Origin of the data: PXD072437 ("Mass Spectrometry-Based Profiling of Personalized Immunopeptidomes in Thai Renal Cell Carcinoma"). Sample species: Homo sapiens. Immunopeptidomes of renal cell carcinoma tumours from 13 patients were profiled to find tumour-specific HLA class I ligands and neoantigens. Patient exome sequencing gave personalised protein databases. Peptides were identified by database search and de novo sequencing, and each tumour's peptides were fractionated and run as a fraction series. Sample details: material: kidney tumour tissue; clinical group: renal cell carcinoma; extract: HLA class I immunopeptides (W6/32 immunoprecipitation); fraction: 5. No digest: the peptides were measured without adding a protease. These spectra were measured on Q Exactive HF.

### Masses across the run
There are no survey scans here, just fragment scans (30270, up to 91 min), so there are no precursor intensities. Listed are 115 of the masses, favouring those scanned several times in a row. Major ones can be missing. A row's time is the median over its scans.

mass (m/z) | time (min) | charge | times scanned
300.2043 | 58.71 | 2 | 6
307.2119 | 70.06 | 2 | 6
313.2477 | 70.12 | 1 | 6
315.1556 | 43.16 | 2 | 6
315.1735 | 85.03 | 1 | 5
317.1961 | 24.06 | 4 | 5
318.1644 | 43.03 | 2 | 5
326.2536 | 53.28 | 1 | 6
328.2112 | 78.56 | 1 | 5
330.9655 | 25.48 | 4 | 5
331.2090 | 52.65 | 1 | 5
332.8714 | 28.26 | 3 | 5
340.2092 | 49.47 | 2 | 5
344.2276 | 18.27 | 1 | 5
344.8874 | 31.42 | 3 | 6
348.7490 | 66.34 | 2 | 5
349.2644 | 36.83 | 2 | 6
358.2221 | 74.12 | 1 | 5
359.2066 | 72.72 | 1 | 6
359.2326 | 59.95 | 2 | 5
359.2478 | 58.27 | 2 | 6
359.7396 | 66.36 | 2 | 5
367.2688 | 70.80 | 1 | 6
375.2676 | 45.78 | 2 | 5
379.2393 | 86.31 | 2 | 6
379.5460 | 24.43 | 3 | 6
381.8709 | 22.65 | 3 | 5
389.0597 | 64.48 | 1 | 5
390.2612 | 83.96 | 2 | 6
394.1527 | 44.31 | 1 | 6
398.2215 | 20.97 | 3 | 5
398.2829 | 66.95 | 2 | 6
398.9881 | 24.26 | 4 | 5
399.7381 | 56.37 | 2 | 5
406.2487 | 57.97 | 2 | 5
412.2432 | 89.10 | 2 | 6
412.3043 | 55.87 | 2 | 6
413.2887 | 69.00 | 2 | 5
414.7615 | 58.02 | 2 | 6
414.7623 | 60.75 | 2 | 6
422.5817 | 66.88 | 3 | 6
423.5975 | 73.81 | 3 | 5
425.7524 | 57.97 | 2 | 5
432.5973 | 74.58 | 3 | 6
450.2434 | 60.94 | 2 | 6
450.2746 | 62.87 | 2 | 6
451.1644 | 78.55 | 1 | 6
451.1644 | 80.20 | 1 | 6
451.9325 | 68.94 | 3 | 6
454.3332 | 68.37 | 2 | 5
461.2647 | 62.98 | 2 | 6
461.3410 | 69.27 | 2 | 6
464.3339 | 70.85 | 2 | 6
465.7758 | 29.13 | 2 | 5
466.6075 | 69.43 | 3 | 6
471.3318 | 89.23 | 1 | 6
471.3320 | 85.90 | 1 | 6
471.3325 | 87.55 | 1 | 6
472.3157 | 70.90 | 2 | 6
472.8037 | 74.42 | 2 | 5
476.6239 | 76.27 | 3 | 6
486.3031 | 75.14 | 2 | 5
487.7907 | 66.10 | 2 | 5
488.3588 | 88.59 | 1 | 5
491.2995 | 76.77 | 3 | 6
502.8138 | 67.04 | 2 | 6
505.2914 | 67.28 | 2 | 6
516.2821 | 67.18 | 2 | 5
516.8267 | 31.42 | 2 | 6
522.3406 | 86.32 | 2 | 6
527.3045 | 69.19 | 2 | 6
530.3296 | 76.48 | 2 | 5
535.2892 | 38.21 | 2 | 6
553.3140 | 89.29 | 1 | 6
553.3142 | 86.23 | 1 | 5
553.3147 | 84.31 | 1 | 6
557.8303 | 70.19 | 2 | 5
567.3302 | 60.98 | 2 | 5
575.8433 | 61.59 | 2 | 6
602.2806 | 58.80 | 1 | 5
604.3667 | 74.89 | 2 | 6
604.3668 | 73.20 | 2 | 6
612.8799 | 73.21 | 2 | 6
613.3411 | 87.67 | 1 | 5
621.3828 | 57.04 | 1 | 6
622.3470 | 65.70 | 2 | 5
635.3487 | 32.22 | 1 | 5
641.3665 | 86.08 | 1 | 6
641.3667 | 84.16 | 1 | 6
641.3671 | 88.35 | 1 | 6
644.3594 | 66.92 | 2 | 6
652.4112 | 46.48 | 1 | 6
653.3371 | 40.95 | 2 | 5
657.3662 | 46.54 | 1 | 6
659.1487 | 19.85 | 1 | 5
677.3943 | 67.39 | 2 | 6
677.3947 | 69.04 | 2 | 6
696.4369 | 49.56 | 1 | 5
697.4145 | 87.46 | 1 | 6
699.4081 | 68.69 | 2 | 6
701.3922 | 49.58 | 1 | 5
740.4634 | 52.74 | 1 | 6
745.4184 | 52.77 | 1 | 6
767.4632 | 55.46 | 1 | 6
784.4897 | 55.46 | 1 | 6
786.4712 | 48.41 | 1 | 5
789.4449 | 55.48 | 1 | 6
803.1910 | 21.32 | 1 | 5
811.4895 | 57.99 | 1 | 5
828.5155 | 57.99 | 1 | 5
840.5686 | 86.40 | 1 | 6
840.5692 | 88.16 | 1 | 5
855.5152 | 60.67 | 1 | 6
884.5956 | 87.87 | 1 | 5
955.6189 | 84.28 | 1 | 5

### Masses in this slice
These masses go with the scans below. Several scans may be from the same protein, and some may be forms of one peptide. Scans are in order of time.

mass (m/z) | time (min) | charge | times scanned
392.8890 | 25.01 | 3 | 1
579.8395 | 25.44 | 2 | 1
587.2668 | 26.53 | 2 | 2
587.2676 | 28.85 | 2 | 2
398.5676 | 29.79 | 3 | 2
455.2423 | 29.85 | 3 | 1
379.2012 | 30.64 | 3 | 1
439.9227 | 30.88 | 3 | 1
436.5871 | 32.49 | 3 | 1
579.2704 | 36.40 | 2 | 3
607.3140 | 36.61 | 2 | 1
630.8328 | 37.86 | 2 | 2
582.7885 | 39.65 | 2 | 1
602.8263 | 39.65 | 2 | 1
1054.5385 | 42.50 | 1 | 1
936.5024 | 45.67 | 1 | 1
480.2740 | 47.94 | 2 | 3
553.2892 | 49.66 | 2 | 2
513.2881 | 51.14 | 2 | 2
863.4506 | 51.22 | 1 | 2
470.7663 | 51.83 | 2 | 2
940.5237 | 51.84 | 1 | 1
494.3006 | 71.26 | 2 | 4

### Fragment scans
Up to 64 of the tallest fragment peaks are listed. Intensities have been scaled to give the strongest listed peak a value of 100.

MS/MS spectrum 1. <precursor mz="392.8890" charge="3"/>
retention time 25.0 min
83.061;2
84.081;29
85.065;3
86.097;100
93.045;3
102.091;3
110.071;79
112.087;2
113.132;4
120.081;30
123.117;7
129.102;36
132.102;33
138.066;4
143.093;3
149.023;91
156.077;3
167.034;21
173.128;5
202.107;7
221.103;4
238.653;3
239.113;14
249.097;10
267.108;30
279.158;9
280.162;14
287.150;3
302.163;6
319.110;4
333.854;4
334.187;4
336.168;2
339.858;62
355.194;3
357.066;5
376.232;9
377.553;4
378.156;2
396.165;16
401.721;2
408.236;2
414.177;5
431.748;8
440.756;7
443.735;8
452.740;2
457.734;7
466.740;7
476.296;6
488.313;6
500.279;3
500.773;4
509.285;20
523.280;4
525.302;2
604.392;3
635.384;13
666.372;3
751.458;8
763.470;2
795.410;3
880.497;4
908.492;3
Best match: HEFKFRSIL (confidence 99%)
Source protein: Aminopeptidase B (RNPEP, Q9H4A4)
Peaks accounted for: [(132.102, "y1"), (488.313, "y4"), (635.384, "y5"), (763.470, "y6"), (267.108, "b2"), (414.177, "b3"), (466.740, "b7^2"), (523.280, "b8^2"), (249.097, "b2-H2O"), (396.165, "b3-H2O"), (336.168, "b5-H2O^2"), (457.734, "b7-H2O^2"), (239.113, "a2"), (84.081, "imm. K-NH3"), (86.097, "imm. L/I"), (110.071, "imm. H"), (112.087, "imm. R-NH3"), (120.081, "imm. F")]

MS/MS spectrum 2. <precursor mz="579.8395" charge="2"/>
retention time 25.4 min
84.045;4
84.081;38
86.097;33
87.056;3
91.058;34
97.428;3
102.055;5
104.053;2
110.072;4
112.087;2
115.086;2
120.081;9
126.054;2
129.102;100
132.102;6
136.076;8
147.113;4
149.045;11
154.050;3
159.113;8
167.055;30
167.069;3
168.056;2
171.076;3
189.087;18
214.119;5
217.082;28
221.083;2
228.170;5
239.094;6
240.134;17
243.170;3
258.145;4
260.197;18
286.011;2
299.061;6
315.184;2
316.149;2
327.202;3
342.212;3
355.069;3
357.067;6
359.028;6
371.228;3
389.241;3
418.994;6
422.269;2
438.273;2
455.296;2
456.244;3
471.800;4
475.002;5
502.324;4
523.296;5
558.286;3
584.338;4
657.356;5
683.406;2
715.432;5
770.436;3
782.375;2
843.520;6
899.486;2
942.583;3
Best match: SEVKNVLEKL (confidence 99%)
Source protein: Golgin-45 (BLZF1, Q9H2G9)
Peaks accounted for: [(132.102, "y1"), (260.197, "y2"), (389.241, "y3"), (502.324, "y4"), (715.432, "y6"), (843.520, "y7"), (422.269, "y7^2"), (942.583, "y8"), (471.800, "y8^2"), (217.082, "b2"), (316.149, "b3"), (558.286, "b5"), (657.356, "b6"), (770.436, "b7"), (899.486, "b8"), (243.170, "y2-NH3"), (371.228, "y3-H2O"), (189.087, "a2"), (327.202, "int. NVL"), (342.212, "int. VKN"), (455.296, "int. KNVL"), (456.244, "int. NVLE"), (84.045, "imm. E-H2O"), (84.081, "imm. K-NH3"), (86.097, "imm. L/I"), (87.056, "imm. N"), (102.055, "imm. E")]

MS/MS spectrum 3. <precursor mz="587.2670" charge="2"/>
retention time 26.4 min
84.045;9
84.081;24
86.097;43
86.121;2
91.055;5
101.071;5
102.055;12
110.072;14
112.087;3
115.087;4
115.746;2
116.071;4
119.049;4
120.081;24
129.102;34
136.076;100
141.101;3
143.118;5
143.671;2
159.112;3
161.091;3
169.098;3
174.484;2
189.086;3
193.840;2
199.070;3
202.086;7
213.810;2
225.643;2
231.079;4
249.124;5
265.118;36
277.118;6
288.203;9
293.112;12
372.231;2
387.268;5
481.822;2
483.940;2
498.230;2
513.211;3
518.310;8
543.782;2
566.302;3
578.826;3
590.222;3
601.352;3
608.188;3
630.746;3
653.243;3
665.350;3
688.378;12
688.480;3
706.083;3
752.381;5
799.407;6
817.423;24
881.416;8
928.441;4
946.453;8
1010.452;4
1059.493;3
Best match: YEESM[+15.9949]MVRL (confidence 98%)
Source protein: Neuroguidin (NGDN, Q8NEJ9)
Peaks accounted for: [(288.203, "y2"), (387.268, "y3"), (518.310, "y4"), (665.350, "y5"), (752.381, "y6"), (881.416, "y7"), (1010.452, "y8"), (293.112, "b2"), (601.352, "y5-CH4SO"), (688.378, "y6-CH4SO"), (817.423, "y7-CH4SO"), (513.211, "b8-NH3^2"), (265.118, "a2"), (84.045, "imm. E-H2O"), (86.097, "imm. L/I"), (102.055, "imm. E"), (112.087, "imm. R-NH3"), (136.076, "imm. Y")]

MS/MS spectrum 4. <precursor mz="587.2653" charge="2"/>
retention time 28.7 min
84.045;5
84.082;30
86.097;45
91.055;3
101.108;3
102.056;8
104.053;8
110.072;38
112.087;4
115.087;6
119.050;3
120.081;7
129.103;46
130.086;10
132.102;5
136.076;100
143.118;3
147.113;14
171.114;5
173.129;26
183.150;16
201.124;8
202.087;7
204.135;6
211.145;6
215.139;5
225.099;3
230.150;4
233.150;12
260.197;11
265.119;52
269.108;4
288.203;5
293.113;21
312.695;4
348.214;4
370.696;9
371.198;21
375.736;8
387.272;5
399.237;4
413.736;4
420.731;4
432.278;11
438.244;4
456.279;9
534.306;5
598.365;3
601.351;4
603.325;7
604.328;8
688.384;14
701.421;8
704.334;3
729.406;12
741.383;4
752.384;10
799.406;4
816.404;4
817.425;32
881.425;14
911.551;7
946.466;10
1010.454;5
Same precursor as scan 3, but 2 min later. A modification may sit on another residue here, which would move the fragments between the two sites. Recurring here: that scan's b2, y2, y3, y6 and y7.
Best match: YEESMM[+15.9949]VRL (confidence 95%)
Source protein: Neuroguidin (NGDN, Q8NEJ9)
Peaks accounted for: [(132.102, "y1"), (288.203, "y2"), (387.272, "y3"), (534.306, "y4"), (752.384, "y6"), (881.425, "y7"), (293.113, "b2"), (601.351, "y5-CH4SO"), (688.384, "y6-CH4SO"), (817.425, "y7-CH4SO"), (946.466, "y8-CH4SO"), (265.119, "a2"), (84.045, "imm. E-H2O"), (86.097, "imm. L/I"), (102.056, "imm. E"), (104.053, "imm. M"), (112.087, "imm. R-NH3"), (136.076, "imm. Y")]

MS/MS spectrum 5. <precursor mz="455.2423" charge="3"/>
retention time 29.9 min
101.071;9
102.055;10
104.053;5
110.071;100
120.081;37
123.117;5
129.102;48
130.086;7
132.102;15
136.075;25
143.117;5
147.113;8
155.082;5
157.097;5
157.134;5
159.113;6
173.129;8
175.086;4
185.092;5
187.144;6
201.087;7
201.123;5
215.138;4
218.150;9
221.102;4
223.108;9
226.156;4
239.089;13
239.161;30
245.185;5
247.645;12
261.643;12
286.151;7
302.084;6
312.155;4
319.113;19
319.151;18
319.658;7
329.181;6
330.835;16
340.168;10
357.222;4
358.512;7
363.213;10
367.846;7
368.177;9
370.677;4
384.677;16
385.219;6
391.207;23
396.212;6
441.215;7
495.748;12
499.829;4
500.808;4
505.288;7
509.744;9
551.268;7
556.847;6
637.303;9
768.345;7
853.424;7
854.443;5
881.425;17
Best match: REVHDMLHTLL (confidence 99%)
Source protein: Ubiquinone biosynthesis protein COQ4 homolog, mitochondrial (COQ4, Q9Y3A0)
Peaks accounted for: [(132.102, "y1"), (245.185, "y2"), (286.151, "b2"), (385.219, "b3"), (261.643, "b4^2"), (637.303, "b5"), (319.151, "b5^2"), (768.345, "b6"), (384.677, "b6^2"), (881.425, "b7"), (441.215, "b7^2"), (509.744, "b8^2"), (551.268, "b9-H2O^2"), (357.222, "a3"), (102.055, "imm. E"), (104.053, "imm. M"), (110.071, "imm. H")]

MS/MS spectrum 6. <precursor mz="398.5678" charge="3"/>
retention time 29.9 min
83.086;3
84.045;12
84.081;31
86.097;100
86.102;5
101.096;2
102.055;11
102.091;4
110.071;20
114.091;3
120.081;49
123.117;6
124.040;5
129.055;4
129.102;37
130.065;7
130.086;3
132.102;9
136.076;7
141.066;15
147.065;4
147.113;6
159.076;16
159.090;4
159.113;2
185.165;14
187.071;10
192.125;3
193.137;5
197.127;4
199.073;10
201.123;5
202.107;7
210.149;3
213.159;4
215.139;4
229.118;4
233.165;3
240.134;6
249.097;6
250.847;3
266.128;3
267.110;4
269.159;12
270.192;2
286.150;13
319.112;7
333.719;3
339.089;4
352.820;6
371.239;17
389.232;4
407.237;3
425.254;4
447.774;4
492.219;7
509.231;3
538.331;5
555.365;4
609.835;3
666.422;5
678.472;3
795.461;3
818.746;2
Best match: GEIVEKIGVHL (confidence 99%)
Source protein: DNA-directed RNA polymerase III subunit RPC3 (POLR3C, Q9BUI4)
Peaks accounted for: [(132.102, "y1"), (269.159, "y2"), (425.254, "y4"), (538.331, "y5"), (666.422, "y6"), (333.719, "y6^2"), (795.461, "y7"), (447.774, "y8^2"), (187.071, "b2"), (114.091, "y1-H2O"), (407.237, "y4-H2O"), (389.232, "y7-H2O^2"), (159.076, "a2"), (84.045, "imm. E-H2O"), (84.081, "imm. K-NH3"), (86.097, "imm. L/I"), (102.055, "imm. E"), (110.071, "imm. H")]

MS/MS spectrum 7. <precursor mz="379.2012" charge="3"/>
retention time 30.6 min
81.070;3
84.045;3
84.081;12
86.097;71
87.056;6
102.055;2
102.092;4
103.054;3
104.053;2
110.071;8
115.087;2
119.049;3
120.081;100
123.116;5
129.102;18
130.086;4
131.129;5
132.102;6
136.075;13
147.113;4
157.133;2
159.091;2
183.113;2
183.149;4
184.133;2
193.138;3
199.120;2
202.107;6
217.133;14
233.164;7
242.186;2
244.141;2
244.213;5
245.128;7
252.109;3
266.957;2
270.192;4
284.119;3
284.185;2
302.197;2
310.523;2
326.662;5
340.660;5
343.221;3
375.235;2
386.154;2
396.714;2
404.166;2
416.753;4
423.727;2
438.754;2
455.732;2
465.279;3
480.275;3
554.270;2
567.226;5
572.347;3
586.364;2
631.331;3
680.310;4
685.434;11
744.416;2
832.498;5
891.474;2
Best match: HEHYIPLNL (confidence 90%)
Source protein: Dedicator of cytokinesis protein 9 (DOCK9, Q9BZ29) (or a close relative)
Peaks accounted for: [(132.102, "y1"), (404.166, "b3"), (567.226, "b4"), (284.119, "b4^2"), (680.310, "b5"), (340.660, "b5^2"), (386.154, "b3-H2O"), (84.045, "imm. E-H2O"), (86.097, "imm. L/I"), (87.056, "imm. N"), (102.055, "imm. E"), (110.071, "imm. H"), (136.075, "imm. Y")]

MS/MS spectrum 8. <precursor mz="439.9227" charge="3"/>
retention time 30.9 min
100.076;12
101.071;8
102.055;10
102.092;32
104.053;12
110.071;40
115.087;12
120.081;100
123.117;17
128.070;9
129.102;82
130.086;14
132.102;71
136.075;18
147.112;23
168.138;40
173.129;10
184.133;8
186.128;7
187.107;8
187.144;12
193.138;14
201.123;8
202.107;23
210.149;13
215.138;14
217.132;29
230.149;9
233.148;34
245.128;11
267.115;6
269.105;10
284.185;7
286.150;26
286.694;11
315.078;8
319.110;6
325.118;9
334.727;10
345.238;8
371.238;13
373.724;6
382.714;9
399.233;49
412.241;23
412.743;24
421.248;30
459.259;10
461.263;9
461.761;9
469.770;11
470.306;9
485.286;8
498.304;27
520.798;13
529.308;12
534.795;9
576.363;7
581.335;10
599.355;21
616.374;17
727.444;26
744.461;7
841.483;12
Best match: RELVTKNPFTL (confidence 99%)
Source protein: Zinc finger protein ZPR1 (ZPR1, O75312)
Peaks accounted for: [(132.102, "y1"), (233.148, "y2"), (581.335, "y10^2"), (286.150, "b2"), (399.233, "b3"), (498.304, "b4"), (599.355, "b5"), (727.444, "b6"), (841.483, "b7"), (421.248, "b7^2"), (469.770, "b8^2"), (215.138, "y2-H2O"), (459.259, "y4-H2O"), (412.241, "b7-H2O^2"), (412.743, "b7-NH3^2"), (461.263, "b8-NH3^2"), (534.795, "b9-NH3^2"), (371.238, "a3"), (470.306, "a4"), (173.129, "int. VT-CO"), (201.123, "int. VT"), (217.132, "int. PF-CO"), (230.149, "int. TK"), (245.128, "int. PF"), (102.055, "imm. E"), (120.081, "imm. F"), (461.761, "b8-NH3^2 isotope")]

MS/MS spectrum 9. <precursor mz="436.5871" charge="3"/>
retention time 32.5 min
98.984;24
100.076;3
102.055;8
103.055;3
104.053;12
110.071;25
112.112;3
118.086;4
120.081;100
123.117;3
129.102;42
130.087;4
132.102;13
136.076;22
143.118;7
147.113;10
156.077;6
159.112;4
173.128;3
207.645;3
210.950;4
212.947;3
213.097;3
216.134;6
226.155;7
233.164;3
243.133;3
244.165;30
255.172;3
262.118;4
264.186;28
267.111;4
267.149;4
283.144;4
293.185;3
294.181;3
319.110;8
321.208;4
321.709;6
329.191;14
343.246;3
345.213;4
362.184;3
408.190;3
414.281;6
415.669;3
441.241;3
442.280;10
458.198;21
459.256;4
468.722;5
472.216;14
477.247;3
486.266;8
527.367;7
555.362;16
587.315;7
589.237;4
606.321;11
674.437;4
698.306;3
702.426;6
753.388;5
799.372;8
Best match: ATRILFFNTPK (confidence 99%)
Source protein: 26S proteasome non-ATPase regulatory subunit 8 (PSMD8, P48556)
Peaks accounted for: [(147.113, "y1"), (244.165, "y2"), (345.213, "y3"), (459.256, "y4"), (606.321, "y5"), (753.388, "y6"), (329.191, "b3"), (442.280, "b4"), (555.362, "b5"), (702.426, "b6"), (129.102, "y1-H2O"), (130.087, "y1-NH3"), (226.155, "y2-H2O"), (441.241, "y4-H2O"), (414.281, "a4"), (527.367, "a5"), (674.437, "a6"), (120.081, "imm. F")]

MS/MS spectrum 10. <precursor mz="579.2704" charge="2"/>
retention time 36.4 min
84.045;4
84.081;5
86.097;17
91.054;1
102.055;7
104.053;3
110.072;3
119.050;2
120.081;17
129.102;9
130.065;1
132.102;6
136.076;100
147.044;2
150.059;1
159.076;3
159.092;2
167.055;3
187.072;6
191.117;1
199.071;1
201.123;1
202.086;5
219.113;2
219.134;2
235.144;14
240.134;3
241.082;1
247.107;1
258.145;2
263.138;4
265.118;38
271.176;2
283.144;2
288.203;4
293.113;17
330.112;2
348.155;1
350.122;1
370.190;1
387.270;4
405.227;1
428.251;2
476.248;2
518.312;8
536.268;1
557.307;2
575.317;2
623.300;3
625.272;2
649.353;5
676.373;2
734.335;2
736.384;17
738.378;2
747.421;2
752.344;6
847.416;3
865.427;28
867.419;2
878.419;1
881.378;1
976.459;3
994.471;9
Against scan 4, this peptide measures about 15.99 Da lighter. Recurring here: scan 4's b2, y1, y2 and y3. Shifted by that mass: scan 4's y4 to 518.312, y6 to 736.384, y7 to 865.427.
Best match: YEESMMVRL (confidence 99%)
Source protein: Neuroguidin (NGDN, Q8NEJ9)
Peaks accounted for: [(132.102, "y1"), (288.203, "y2"), (387.270, "y3"), (518.312, "y4"), (649.353, "y5"), (736.384, "y6"), (865.427, "y7"), (994.471, "y8"), (293.113, "b2"), (271.176, "y2-NH3"), (847.416, "y7-H2O"), (976.459, "y8-H2O"), (265.118, "a2"), (350.122, "int. SMM"), (84.045, "imm. E-H2O"), (86.097, "imm. L/I"), (102.055, "imm. E"), (104.053, "imm. M"), (136.076, "imm. Y")]

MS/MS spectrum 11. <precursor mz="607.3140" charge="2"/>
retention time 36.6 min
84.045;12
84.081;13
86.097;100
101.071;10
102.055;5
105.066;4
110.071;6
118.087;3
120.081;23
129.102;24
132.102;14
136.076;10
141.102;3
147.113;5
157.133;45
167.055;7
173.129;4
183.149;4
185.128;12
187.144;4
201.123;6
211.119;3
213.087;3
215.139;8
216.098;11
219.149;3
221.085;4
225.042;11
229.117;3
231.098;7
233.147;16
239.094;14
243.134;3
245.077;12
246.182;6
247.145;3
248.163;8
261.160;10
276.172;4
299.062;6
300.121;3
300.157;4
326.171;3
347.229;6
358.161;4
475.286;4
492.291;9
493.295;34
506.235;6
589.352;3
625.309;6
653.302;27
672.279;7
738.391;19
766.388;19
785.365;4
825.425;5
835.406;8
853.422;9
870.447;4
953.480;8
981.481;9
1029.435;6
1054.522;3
Best match: REYGFISQTL (confidence 99%)
Source protein: Transmembrane and coiled-coil domain protein 3 (TMCC3, Q9ULS5)
Peaks accounted for: [(132.102, "y1"), (233.147, "y2"), (506.235, "b4"), (653.302, "b5"), (766.388, "b6"), (853.422, "b7"), (981.481, "b8"), (215.139, "y2-H2O"), (835.406, "b7-H2O"), (625.309, "a5"), (738.391, "a6"), (825.425, "a7"), (953.480, "a8"), (84.045, "imm. E-H2O"), (86.097, "imm. L/I"), (101.071, "imm. Q"), (102.055, "imm. E"), (120.081, "imm. F"), (136.076, "imm. Y")]

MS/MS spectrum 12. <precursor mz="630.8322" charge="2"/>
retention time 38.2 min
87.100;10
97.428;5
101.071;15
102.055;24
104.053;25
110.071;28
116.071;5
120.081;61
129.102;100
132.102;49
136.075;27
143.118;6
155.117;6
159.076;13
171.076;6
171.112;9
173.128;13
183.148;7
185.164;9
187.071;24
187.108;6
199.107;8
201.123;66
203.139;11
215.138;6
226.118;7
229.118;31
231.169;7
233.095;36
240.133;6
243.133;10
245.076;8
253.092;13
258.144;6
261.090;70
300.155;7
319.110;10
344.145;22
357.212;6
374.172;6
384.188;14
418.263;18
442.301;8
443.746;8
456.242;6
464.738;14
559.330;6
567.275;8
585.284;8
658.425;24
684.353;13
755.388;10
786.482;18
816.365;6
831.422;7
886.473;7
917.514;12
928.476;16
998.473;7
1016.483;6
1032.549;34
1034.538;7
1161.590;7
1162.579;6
Best match: VEDMQGRISIL (confidence 99%)
Source protein: Dynein axonemal heavy chain 11 (DNAH11, Q96DT5)
Peaks accounted for: [(132.102, "y1"), (658.425, "y6"), (786.482, "y7"), (917.514, "y8"), (1032.549, "y9"), (1161.590, "y10"), (229.118, "b2"), (344.145, "b3"), (816.365, "b7"), (1016.483, "b9"), (998.473, "b9-H2O"), (201.123, "a2"), (101.071, "imm. Q"), (102.055, "imm. E"), (104.053, "imm. M")]

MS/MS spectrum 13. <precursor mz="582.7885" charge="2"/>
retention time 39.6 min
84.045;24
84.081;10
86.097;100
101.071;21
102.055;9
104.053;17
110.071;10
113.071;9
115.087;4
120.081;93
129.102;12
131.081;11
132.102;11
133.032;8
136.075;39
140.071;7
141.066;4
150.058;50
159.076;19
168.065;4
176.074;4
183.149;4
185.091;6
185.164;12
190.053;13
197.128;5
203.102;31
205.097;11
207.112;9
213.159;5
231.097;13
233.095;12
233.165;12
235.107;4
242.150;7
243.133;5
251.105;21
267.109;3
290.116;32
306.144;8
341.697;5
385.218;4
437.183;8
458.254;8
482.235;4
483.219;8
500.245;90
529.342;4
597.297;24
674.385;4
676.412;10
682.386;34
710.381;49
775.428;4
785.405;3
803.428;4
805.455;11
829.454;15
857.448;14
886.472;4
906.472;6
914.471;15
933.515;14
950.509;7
Best match: REVDPIFGTM (confidence 99%)
Source protein: Amino acid transporter heavy chain SLC3A1 (SLC3A1, Q07837)
Peaks accounted for: [(150.058, "y1"), (251.105, "y2"), (385.218, "b3"), (500.245, "b4"), (597.297, "b5"), (710.381, "b6"), (857.448, "b7"), (914.471, "b8"), (233.095, "y2-H2O"), (290.116, "y3-H2O"), (437.183, "y4-H2O"), (482.235, "b4-H2O"), (483.219, "b4-NH3"), (682.386, "a6"), (829.454, "a7"), (886.472, "a8"), (131.081, "int. GT-CO"), (141.066, "int. GT-H2O"), (159.076, "int. GT"), (205.097, "int. FG"), (306.144, "int. FGT"), (84.045, "imm. E-H2O"), (86.097, "imm. L/I"), (102.055, "imm. E"), (104.053, "imm. M"), (120.081, "imm. F")]

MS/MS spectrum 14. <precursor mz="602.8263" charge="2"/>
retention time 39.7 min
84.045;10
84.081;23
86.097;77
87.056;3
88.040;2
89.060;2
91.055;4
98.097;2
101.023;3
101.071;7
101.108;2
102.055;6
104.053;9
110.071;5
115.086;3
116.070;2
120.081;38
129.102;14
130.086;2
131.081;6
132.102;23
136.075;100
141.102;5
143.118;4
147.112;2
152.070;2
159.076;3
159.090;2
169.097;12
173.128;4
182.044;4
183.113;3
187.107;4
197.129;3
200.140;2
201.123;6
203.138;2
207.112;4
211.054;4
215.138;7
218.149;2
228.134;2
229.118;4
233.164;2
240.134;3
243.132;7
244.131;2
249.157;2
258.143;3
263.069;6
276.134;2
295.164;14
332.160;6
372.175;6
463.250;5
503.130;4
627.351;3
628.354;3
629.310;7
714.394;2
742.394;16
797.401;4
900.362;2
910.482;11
Best match: KEIEEIPAYL (confidence 99%)
Source protein: Lysine-specific demethylase 5B (KDM5B, Q9UGL1)
Peaks accounted for: [(132.102, "y1"), (295.164, "y2"), (463.250, "y4"), (258.143, "b2"), (629.310, "b5"), (742.394, "b6"), (910.482, "b8"), (240.134, "b2-H2O"), (101.108, "a1"), (141.102, "int. PA-CO"), (169.097, "int. PA"), (215.138, "int. EI-CO"), (243.132, "int. EI"), (332.160, "int. PAY"), (372.175, "int. EIE"), (84.045, "imm. E-H2O"), (84.081, "imm. K-NH3"), (86.097, "imm. L/I"), (102.055, "imm. E"), (136.075, "imm. Y")]

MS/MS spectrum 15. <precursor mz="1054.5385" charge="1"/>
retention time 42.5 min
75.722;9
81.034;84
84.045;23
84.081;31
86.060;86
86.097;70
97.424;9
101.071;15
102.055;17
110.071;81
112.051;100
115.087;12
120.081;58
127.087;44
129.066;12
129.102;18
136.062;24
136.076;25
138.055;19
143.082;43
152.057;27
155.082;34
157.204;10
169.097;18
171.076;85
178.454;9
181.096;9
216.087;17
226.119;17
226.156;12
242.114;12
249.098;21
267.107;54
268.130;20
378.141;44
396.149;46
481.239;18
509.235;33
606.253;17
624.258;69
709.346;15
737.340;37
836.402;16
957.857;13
Best match: HEEIDLVSL (confidence 99%)
Source protein: THO complex subunit 5 (THOC5, Q13769)
Peaks accounted for: [(267.107, "b2"), (396.149, "b3"), (509.235, "b4"), (624.258, "b5"), (737.340, "b6"), (836.402, "b7"), (606.253, "b5-H2O"), (481.239, "a4"), (709.346, "a6"), (84.045, "imm. E-H2O"), (86.097, "imm. L/I"), (102.055, "imm. E"), (110.071, "imm. H")]

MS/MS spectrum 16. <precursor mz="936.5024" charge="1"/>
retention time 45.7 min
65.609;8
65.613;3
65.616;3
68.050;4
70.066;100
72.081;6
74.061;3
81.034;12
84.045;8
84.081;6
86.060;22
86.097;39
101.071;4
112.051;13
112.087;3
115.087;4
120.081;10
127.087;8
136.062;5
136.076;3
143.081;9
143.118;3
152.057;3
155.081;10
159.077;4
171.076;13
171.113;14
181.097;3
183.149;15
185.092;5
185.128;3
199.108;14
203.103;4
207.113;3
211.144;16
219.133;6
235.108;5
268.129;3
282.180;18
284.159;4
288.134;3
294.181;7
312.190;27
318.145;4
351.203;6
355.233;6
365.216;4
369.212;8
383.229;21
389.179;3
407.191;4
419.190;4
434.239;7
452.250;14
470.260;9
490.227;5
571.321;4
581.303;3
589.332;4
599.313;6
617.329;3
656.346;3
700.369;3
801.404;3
Best match: TPLASFTTV (confidence 99%)
Source protein: Bromodomain-containing protein 8 (BRD8, Q9H0E9)
Peaks accounted for: [(219.133, "y2"), (199.108, "b2"), (312.190, "b3"), (383.229, "b4"), (470.260, "b5"), (617.329, "b6"), (365.216, "b4-H2O"), (452.250, "b5-H2O"), (599.313, "b6-H2O"), (700.369, "b7-H2O"), (74.061, "a1"), (171.113, "a2"), (355.233, "a4"), (589.332, "a6"), (159.077, "int. AS"), (183.149, "int. PL-CO"), (185.092, "int. TT-H2O"), (185.128, "int. LA"), (203.103, "int. TT"), (207.113, "int. SF-CO"), (211.144, "int. PL"), (235.108, "int. SF"), (282.180, "int. PLA"), (369.212, "int. PLAS"), (407.191, "int. ASFT"), (70.066, "imm. P"), (72.081, "imm. V"), (86.097, "imm. L/I"), (120.081, "imm. F")]

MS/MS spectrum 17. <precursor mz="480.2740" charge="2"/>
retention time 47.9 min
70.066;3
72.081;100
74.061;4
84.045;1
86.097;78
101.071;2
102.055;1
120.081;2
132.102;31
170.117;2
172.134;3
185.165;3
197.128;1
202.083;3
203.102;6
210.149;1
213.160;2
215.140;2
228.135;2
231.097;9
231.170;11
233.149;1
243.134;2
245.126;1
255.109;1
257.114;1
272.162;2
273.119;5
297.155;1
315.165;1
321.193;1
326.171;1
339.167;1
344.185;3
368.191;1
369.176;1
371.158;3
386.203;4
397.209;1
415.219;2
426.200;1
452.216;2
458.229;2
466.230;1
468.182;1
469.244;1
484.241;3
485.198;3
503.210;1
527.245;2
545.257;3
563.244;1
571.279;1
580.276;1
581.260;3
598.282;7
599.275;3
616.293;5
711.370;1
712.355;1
Best match: TEINSALVL (confidence 99%)
Source protein: Retinoblastoma-associated protein (RB1, P06400)
Peaks accounted for: [(132.102, "y1"), (231.170, "y2"), (231.097, "b2"), (344.185, "b3"), (458.229, "b4"), (545.257, "b5"), (616.293, "b6"), (213.160, "y2-H2O"), (326.171, "b3-H2O"), (527.245, "b5-H2O"), (598.282, "b6-H2O"), (711.370, "b7-H2O"), (712.355, "b7-NH3"), (74.061, "a1"), (203.102, "a2"), (202.083, "int. NS"), (215.140, "int. EI-CO"), (228.135, "int. IN"), (243.134, "int. EI"), (255.109, "int. NSA-H2O"), (272.162, "int. SAL"), (273.119, "int. NSA"), (297.155, "int. INS-H2O"), (315.165, "int. INS"), (386.203, "int. INSA"), (72.081, "imm. V"), (84.045, "imm. E-H2O"), (86.097, "imm. L/I"), (102.055, "imm. E")]

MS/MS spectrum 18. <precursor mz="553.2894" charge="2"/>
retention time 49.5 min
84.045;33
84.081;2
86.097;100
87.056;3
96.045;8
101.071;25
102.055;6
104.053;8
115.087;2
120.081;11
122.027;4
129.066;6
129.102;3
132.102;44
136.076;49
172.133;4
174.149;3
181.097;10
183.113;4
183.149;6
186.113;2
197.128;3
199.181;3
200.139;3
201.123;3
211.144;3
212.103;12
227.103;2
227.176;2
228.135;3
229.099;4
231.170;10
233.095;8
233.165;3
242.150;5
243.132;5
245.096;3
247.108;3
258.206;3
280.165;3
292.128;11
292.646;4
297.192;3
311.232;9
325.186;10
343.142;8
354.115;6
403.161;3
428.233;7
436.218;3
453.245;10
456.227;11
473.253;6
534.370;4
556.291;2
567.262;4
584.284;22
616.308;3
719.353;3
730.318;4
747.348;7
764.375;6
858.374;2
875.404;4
Best match: MPNIQYQVI (confidence 99%)
Source protein: Transcription factor Sp1 (SP1, P08047)
Peaks accounted for: [(132.102, "y1"), (231.170, "y2"), (229.099, "b2"), (343.142, "b3"), (456.227, "b4"), (584.284, "b5"), (747.348, "b6"), (875.404, "b7"), (567.262, "b5-NH3"), (730.318, "b6-NH3"), (858.374, "b7-NH3"), (428.233, "a4"), (556.291, "a5"), (719.353, "a6"), (200.139, "int. NI-CO"), (212.103, "int. PN"), (228.135, "int. NI"), (242.150, "int. IQ"), (292.128, "int. QY"), (325.186, "int. PNI"), (453.245, "int. PNIQ"), (616.308, "int. PNIQY"), (84.045, "imm. Q-NH3"), (86.097, "imm. L/I"), (87.056, "imm. N"), (101.071, "imm. Q"), (104.053, "imm. M"), (136.076, "imm. Y")]

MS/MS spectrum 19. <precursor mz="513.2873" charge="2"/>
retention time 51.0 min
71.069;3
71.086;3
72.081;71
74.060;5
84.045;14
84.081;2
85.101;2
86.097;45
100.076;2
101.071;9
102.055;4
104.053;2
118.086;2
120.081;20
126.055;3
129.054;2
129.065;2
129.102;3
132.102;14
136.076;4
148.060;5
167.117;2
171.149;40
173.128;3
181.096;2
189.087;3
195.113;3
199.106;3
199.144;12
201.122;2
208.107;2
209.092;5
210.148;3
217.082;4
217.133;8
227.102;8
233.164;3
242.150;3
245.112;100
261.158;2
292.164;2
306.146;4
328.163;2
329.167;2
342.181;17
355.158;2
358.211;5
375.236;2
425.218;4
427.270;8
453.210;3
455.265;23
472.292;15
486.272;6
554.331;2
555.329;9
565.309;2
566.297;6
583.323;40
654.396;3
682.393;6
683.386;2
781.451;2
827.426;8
Best match: PPPPPPVVPE (confidence 99%)
Source protein: Zinc finger protein 628 (ZNF628, Q5EBL2)
Peaks accounted for: [(148.060, "y1"), (245.112, "y2"), (195.113, "b2"), (292.164, "b3"), (486.272, "b5"), (583.323, "b6"), (682.393, "b7"), (781.451, "b8"), (227.102, "y2-H2O"), (565.309, "b6-H2O"), (167.117, "a2"), (555.329, "a6"), (654.396, "a7"), (171.149, "int. VV-CO"), (199.144, "int. VV"), (72.081, "imm. V"), (84.045, "imm. E-H2O"), (102.055, "imm. E")]

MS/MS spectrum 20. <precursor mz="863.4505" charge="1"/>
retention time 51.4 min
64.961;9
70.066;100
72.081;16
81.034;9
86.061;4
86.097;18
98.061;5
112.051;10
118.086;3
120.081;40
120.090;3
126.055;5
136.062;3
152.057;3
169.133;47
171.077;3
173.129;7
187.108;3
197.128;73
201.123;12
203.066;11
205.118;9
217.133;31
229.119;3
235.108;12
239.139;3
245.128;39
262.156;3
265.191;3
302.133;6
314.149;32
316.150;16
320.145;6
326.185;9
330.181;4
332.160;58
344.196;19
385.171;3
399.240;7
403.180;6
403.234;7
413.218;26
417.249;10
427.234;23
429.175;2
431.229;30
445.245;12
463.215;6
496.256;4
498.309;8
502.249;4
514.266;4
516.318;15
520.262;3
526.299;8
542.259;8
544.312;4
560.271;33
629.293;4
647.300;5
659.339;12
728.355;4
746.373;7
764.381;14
Best match: VPFSLDSV (confidence 99%)
Source protein: Renin receptor (ATP6AP2, O75787)
Peaks accounted for: [(118.086, "y1"), (205.118, "y2"), (320.145, "y3"), (520.262, "y5"), (764.381, "y7"), (197.128, "b2"), (344.196, "b3"), (431.229, "b4"), (544.312, "b5"), (659.339, "b6"), (746.373, "b7"), (187.108, "y2-H2O"), (302.133, "y3-H2O"), (502.249, "y5-H2O"), (413.218, "b4-H2O"), (526.299, "b5-H2O"), (728.355, "b7-H2O"), (169.133, "a2"), (403.234, "a4"), (516.318, "a5"), (173.129, "int. SL-CO"), (201.123, "int. SL"), (203.066, "int. DS"), (217.133, "int. PF-CO"), (229.119, "int. LD"), (235.108, "int. FS"), (245.128, "int. PF"), (314.149, "int. PFS-H2O"), (316.150, "int. SLD"), (332.160, "int. PFS"), (403.180, "int. SLDS"), (445.245, "int. PFSL"), (463.215, "int. FSLD"), (560.271, "int. PFSLD"), (647.300, "int. PFSLDS"), (70.066, "imm. P"), (72.081, "imm. V"), (86.097, "imm. L/I"), (120.081, "imm. F")]

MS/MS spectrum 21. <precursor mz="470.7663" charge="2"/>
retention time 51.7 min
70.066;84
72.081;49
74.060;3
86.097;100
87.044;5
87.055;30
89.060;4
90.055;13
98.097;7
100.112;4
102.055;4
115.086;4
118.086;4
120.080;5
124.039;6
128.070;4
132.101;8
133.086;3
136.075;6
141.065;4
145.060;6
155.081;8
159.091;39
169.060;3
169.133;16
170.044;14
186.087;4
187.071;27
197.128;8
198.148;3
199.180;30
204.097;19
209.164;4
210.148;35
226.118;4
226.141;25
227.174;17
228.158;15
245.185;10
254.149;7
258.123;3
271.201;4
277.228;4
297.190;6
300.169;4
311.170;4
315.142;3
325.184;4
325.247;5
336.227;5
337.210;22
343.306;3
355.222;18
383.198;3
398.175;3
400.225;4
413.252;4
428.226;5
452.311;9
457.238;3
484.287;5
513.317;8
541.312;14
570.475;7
Best match: LLWAGPVNA (confidence 98%)
Source protein: T cell receptor beta variable 6-2 (TRBV6-2, A0A0J9YXY3) (or a close relative)
Peaks accounted for: [(90.055, "y1"), (204.097, "y2"), (457.238, "y5"), (227.174, "b2"), (413.252, "b3"), (484.287, "b4"), (541.312, "b5"), (186.087, "y2-H2O"), (187.071, "y2-NH3"), (209.164, "b2-H2O"), (199.180, "a2"), (513.317, "a5"), (155.081, "int. GP"), (169.133, "int. PV-CO"), (197.128, "int. PV"), (226.118, "int. AGP"), (254.149, "int. GPV"), (258.123, "int. WA"), (300.169, "int. LW"), (311.170, "int. PVN"), (315.142, "int. WAG"), (325.184, "int. AGPV"), (428.226, "int. LWAG"), (70.066, "imm. P"), (72.081, "imm. V"), (86.097, "imm. L/I"), (87.055, "imm. N"), (159.091, "imm. W")]

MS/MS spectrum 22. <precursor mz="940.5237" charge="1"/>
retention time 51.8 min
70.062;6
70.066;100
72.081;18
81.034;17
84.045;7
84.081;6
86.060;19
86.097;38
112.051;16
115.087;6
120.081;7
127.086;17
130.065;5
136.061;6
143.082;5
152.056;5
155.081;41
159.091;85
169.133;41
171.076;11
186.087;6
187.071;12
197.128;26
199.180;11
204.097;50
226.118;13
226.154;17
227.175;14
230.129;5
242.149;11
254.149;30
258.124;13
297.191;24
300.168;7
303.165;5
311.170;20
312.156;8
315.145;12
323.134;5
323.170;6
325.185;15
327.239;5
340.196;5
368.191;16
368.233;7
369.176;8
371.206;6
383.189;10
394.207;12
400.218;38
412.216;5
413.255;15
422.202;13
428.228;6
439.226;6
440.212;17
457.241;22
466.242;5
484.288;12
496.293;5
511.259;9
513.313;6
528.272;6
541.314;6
The same neutral mass as scan 21, in a different charge state and at about the same time. Recurring here: that scan's b2, b3, b4, b5, y2 and y5.
Best match: LLWAGPVNA (confidence 99%)
Source protein: T cell receptor beta variable 6-2 (TRBV6-2, A0A0J9YXY3) (or a close relative)
Peaks accounted for: [(204.097, "y2"), (303.165, "y3"), (400.218, "y4"), (457.241, "y5"), (528.272, "y6"), (227.175, "b2"), (413.255, "b3"), (484.288, "b4"), (541.314, "b5"), (186.087, "y2-H2O"), (383.189, "y4-NH3"), (440.212, "y5-NH3"), (511.259, "y6-NH3"), (199.180, "a2"), (513.313, "a5"), (127.086, "int. GP-CO"), (155.081, "int. GP"), (169.133, "int. PV-CO"), (197.128, "int. PV"), (226.118, "int. AGP"), (230.129, "int. WA-CO"), (254.149, "int. GPV"), (258.124, "int. WA"), (300.168, "int. LW"), (311.170, "int. PVN"), (315.145, "int. WAG"), (325.185, "int. AGPV"), (368.191, "int. GPVN"), (371.206, "int. LWA"), (428.228, "int. LWAG"), (70.066, "imm. P"), (72.081, "imm. V"), (86.097, "imm. L/I"), (159.091, "imm. W")]

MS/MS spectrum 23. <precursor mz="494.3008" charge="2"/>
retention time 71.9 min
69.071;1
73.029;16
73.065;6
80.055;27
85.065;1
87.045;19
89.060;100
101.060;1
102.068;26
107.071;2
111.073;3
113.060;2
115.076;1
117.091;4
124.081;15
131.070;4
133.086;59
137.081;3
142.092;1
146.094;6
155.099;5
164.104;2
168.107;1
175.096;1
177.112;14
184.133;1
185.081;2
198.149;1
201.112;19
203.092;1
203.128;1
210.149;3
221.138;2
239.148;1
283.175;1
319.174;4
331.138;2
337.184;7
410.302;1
Best match: no confident match

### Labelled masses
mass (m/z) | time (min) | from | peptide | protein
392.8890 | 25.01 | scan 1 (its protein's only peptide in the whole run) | HEFKFRSIL | RNPEP (rests on one peptide)
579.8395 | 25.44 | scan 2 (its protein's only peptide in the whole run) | SEVKNVLEKL | BLZF1 (rests on one peptide)
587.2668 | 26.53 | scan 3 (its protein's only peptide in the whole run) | YEESM[+15.9949]MVRL | NGDN (rests on one peptide)
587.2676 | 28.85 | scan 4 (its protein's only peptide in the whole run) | YEESMM[+15.9949]VRL | NGDN (rests on one peptide)
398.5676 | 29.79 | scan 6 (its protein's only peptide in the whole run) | GEIVEKIGVHL | POLR3C (rests on one peptide)
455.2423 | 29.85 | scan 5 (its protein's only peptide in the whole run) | REVHDMLHTLL | COQ4 (rests on one peptide)
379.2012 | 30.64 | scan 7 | HEHYIPLNL | DOCK9 (or a close relative)
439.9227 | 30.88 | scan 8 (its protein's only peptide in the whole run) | RELVTKNPFTL | ZPR1 (rests on one peptide)
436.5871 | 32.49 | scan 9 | ATRILFFNTPK | PSMD8
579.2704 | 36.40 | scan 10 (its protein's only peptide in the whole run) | YEESMMVRL | NGDN (rests on one peptide)
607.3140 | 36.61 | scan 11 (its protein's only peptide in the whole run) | REYGFISQTL | TMCC3 (rests on one peptide)
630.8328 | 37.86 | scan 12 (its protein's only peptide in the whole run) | VEDMQGRISIL | DNAH11 (rests on one peptide)
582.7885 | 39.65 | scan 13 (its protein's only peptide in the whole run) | REVDPIFGTM | SLC3A1 (rests on one peptide)
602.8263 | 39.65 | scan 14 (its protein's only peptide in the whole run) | KEIEEIPAYL | KDM5B (rests on one peptide)
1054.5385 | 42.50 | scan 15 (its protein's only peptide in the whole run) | HEEIDLVSL | THOC5 (rests on one peptide)
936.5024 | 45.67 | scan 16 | TPLASFTTV | BRD8
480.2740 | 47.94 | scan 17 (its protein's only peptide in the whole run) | TEINSALVL | RB1 (rests on one peptide)
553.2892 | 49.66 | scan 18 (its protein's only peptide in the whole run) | MPNIQYQVI | SP1 (rests on one peptide)
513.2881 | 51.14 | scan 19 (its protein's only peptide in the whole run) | PPPPPPVVPE | ZNF628 (rests on one peptide)
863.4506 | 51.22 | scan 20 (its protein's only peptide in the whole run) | VPFSLDSV | ATP6AP2 (rests on one peptide)
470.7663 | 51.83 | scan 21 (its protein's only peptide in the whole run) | LLWAGPVNA | TRBV6-2 (or a close relative) (rests on one peptide)
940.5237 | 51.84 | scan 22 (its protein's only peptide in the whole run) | LLWAGPVNA | TRBV6-2 (or a close relative) (rests on one peptide)
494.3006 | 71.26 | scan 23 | unknown | -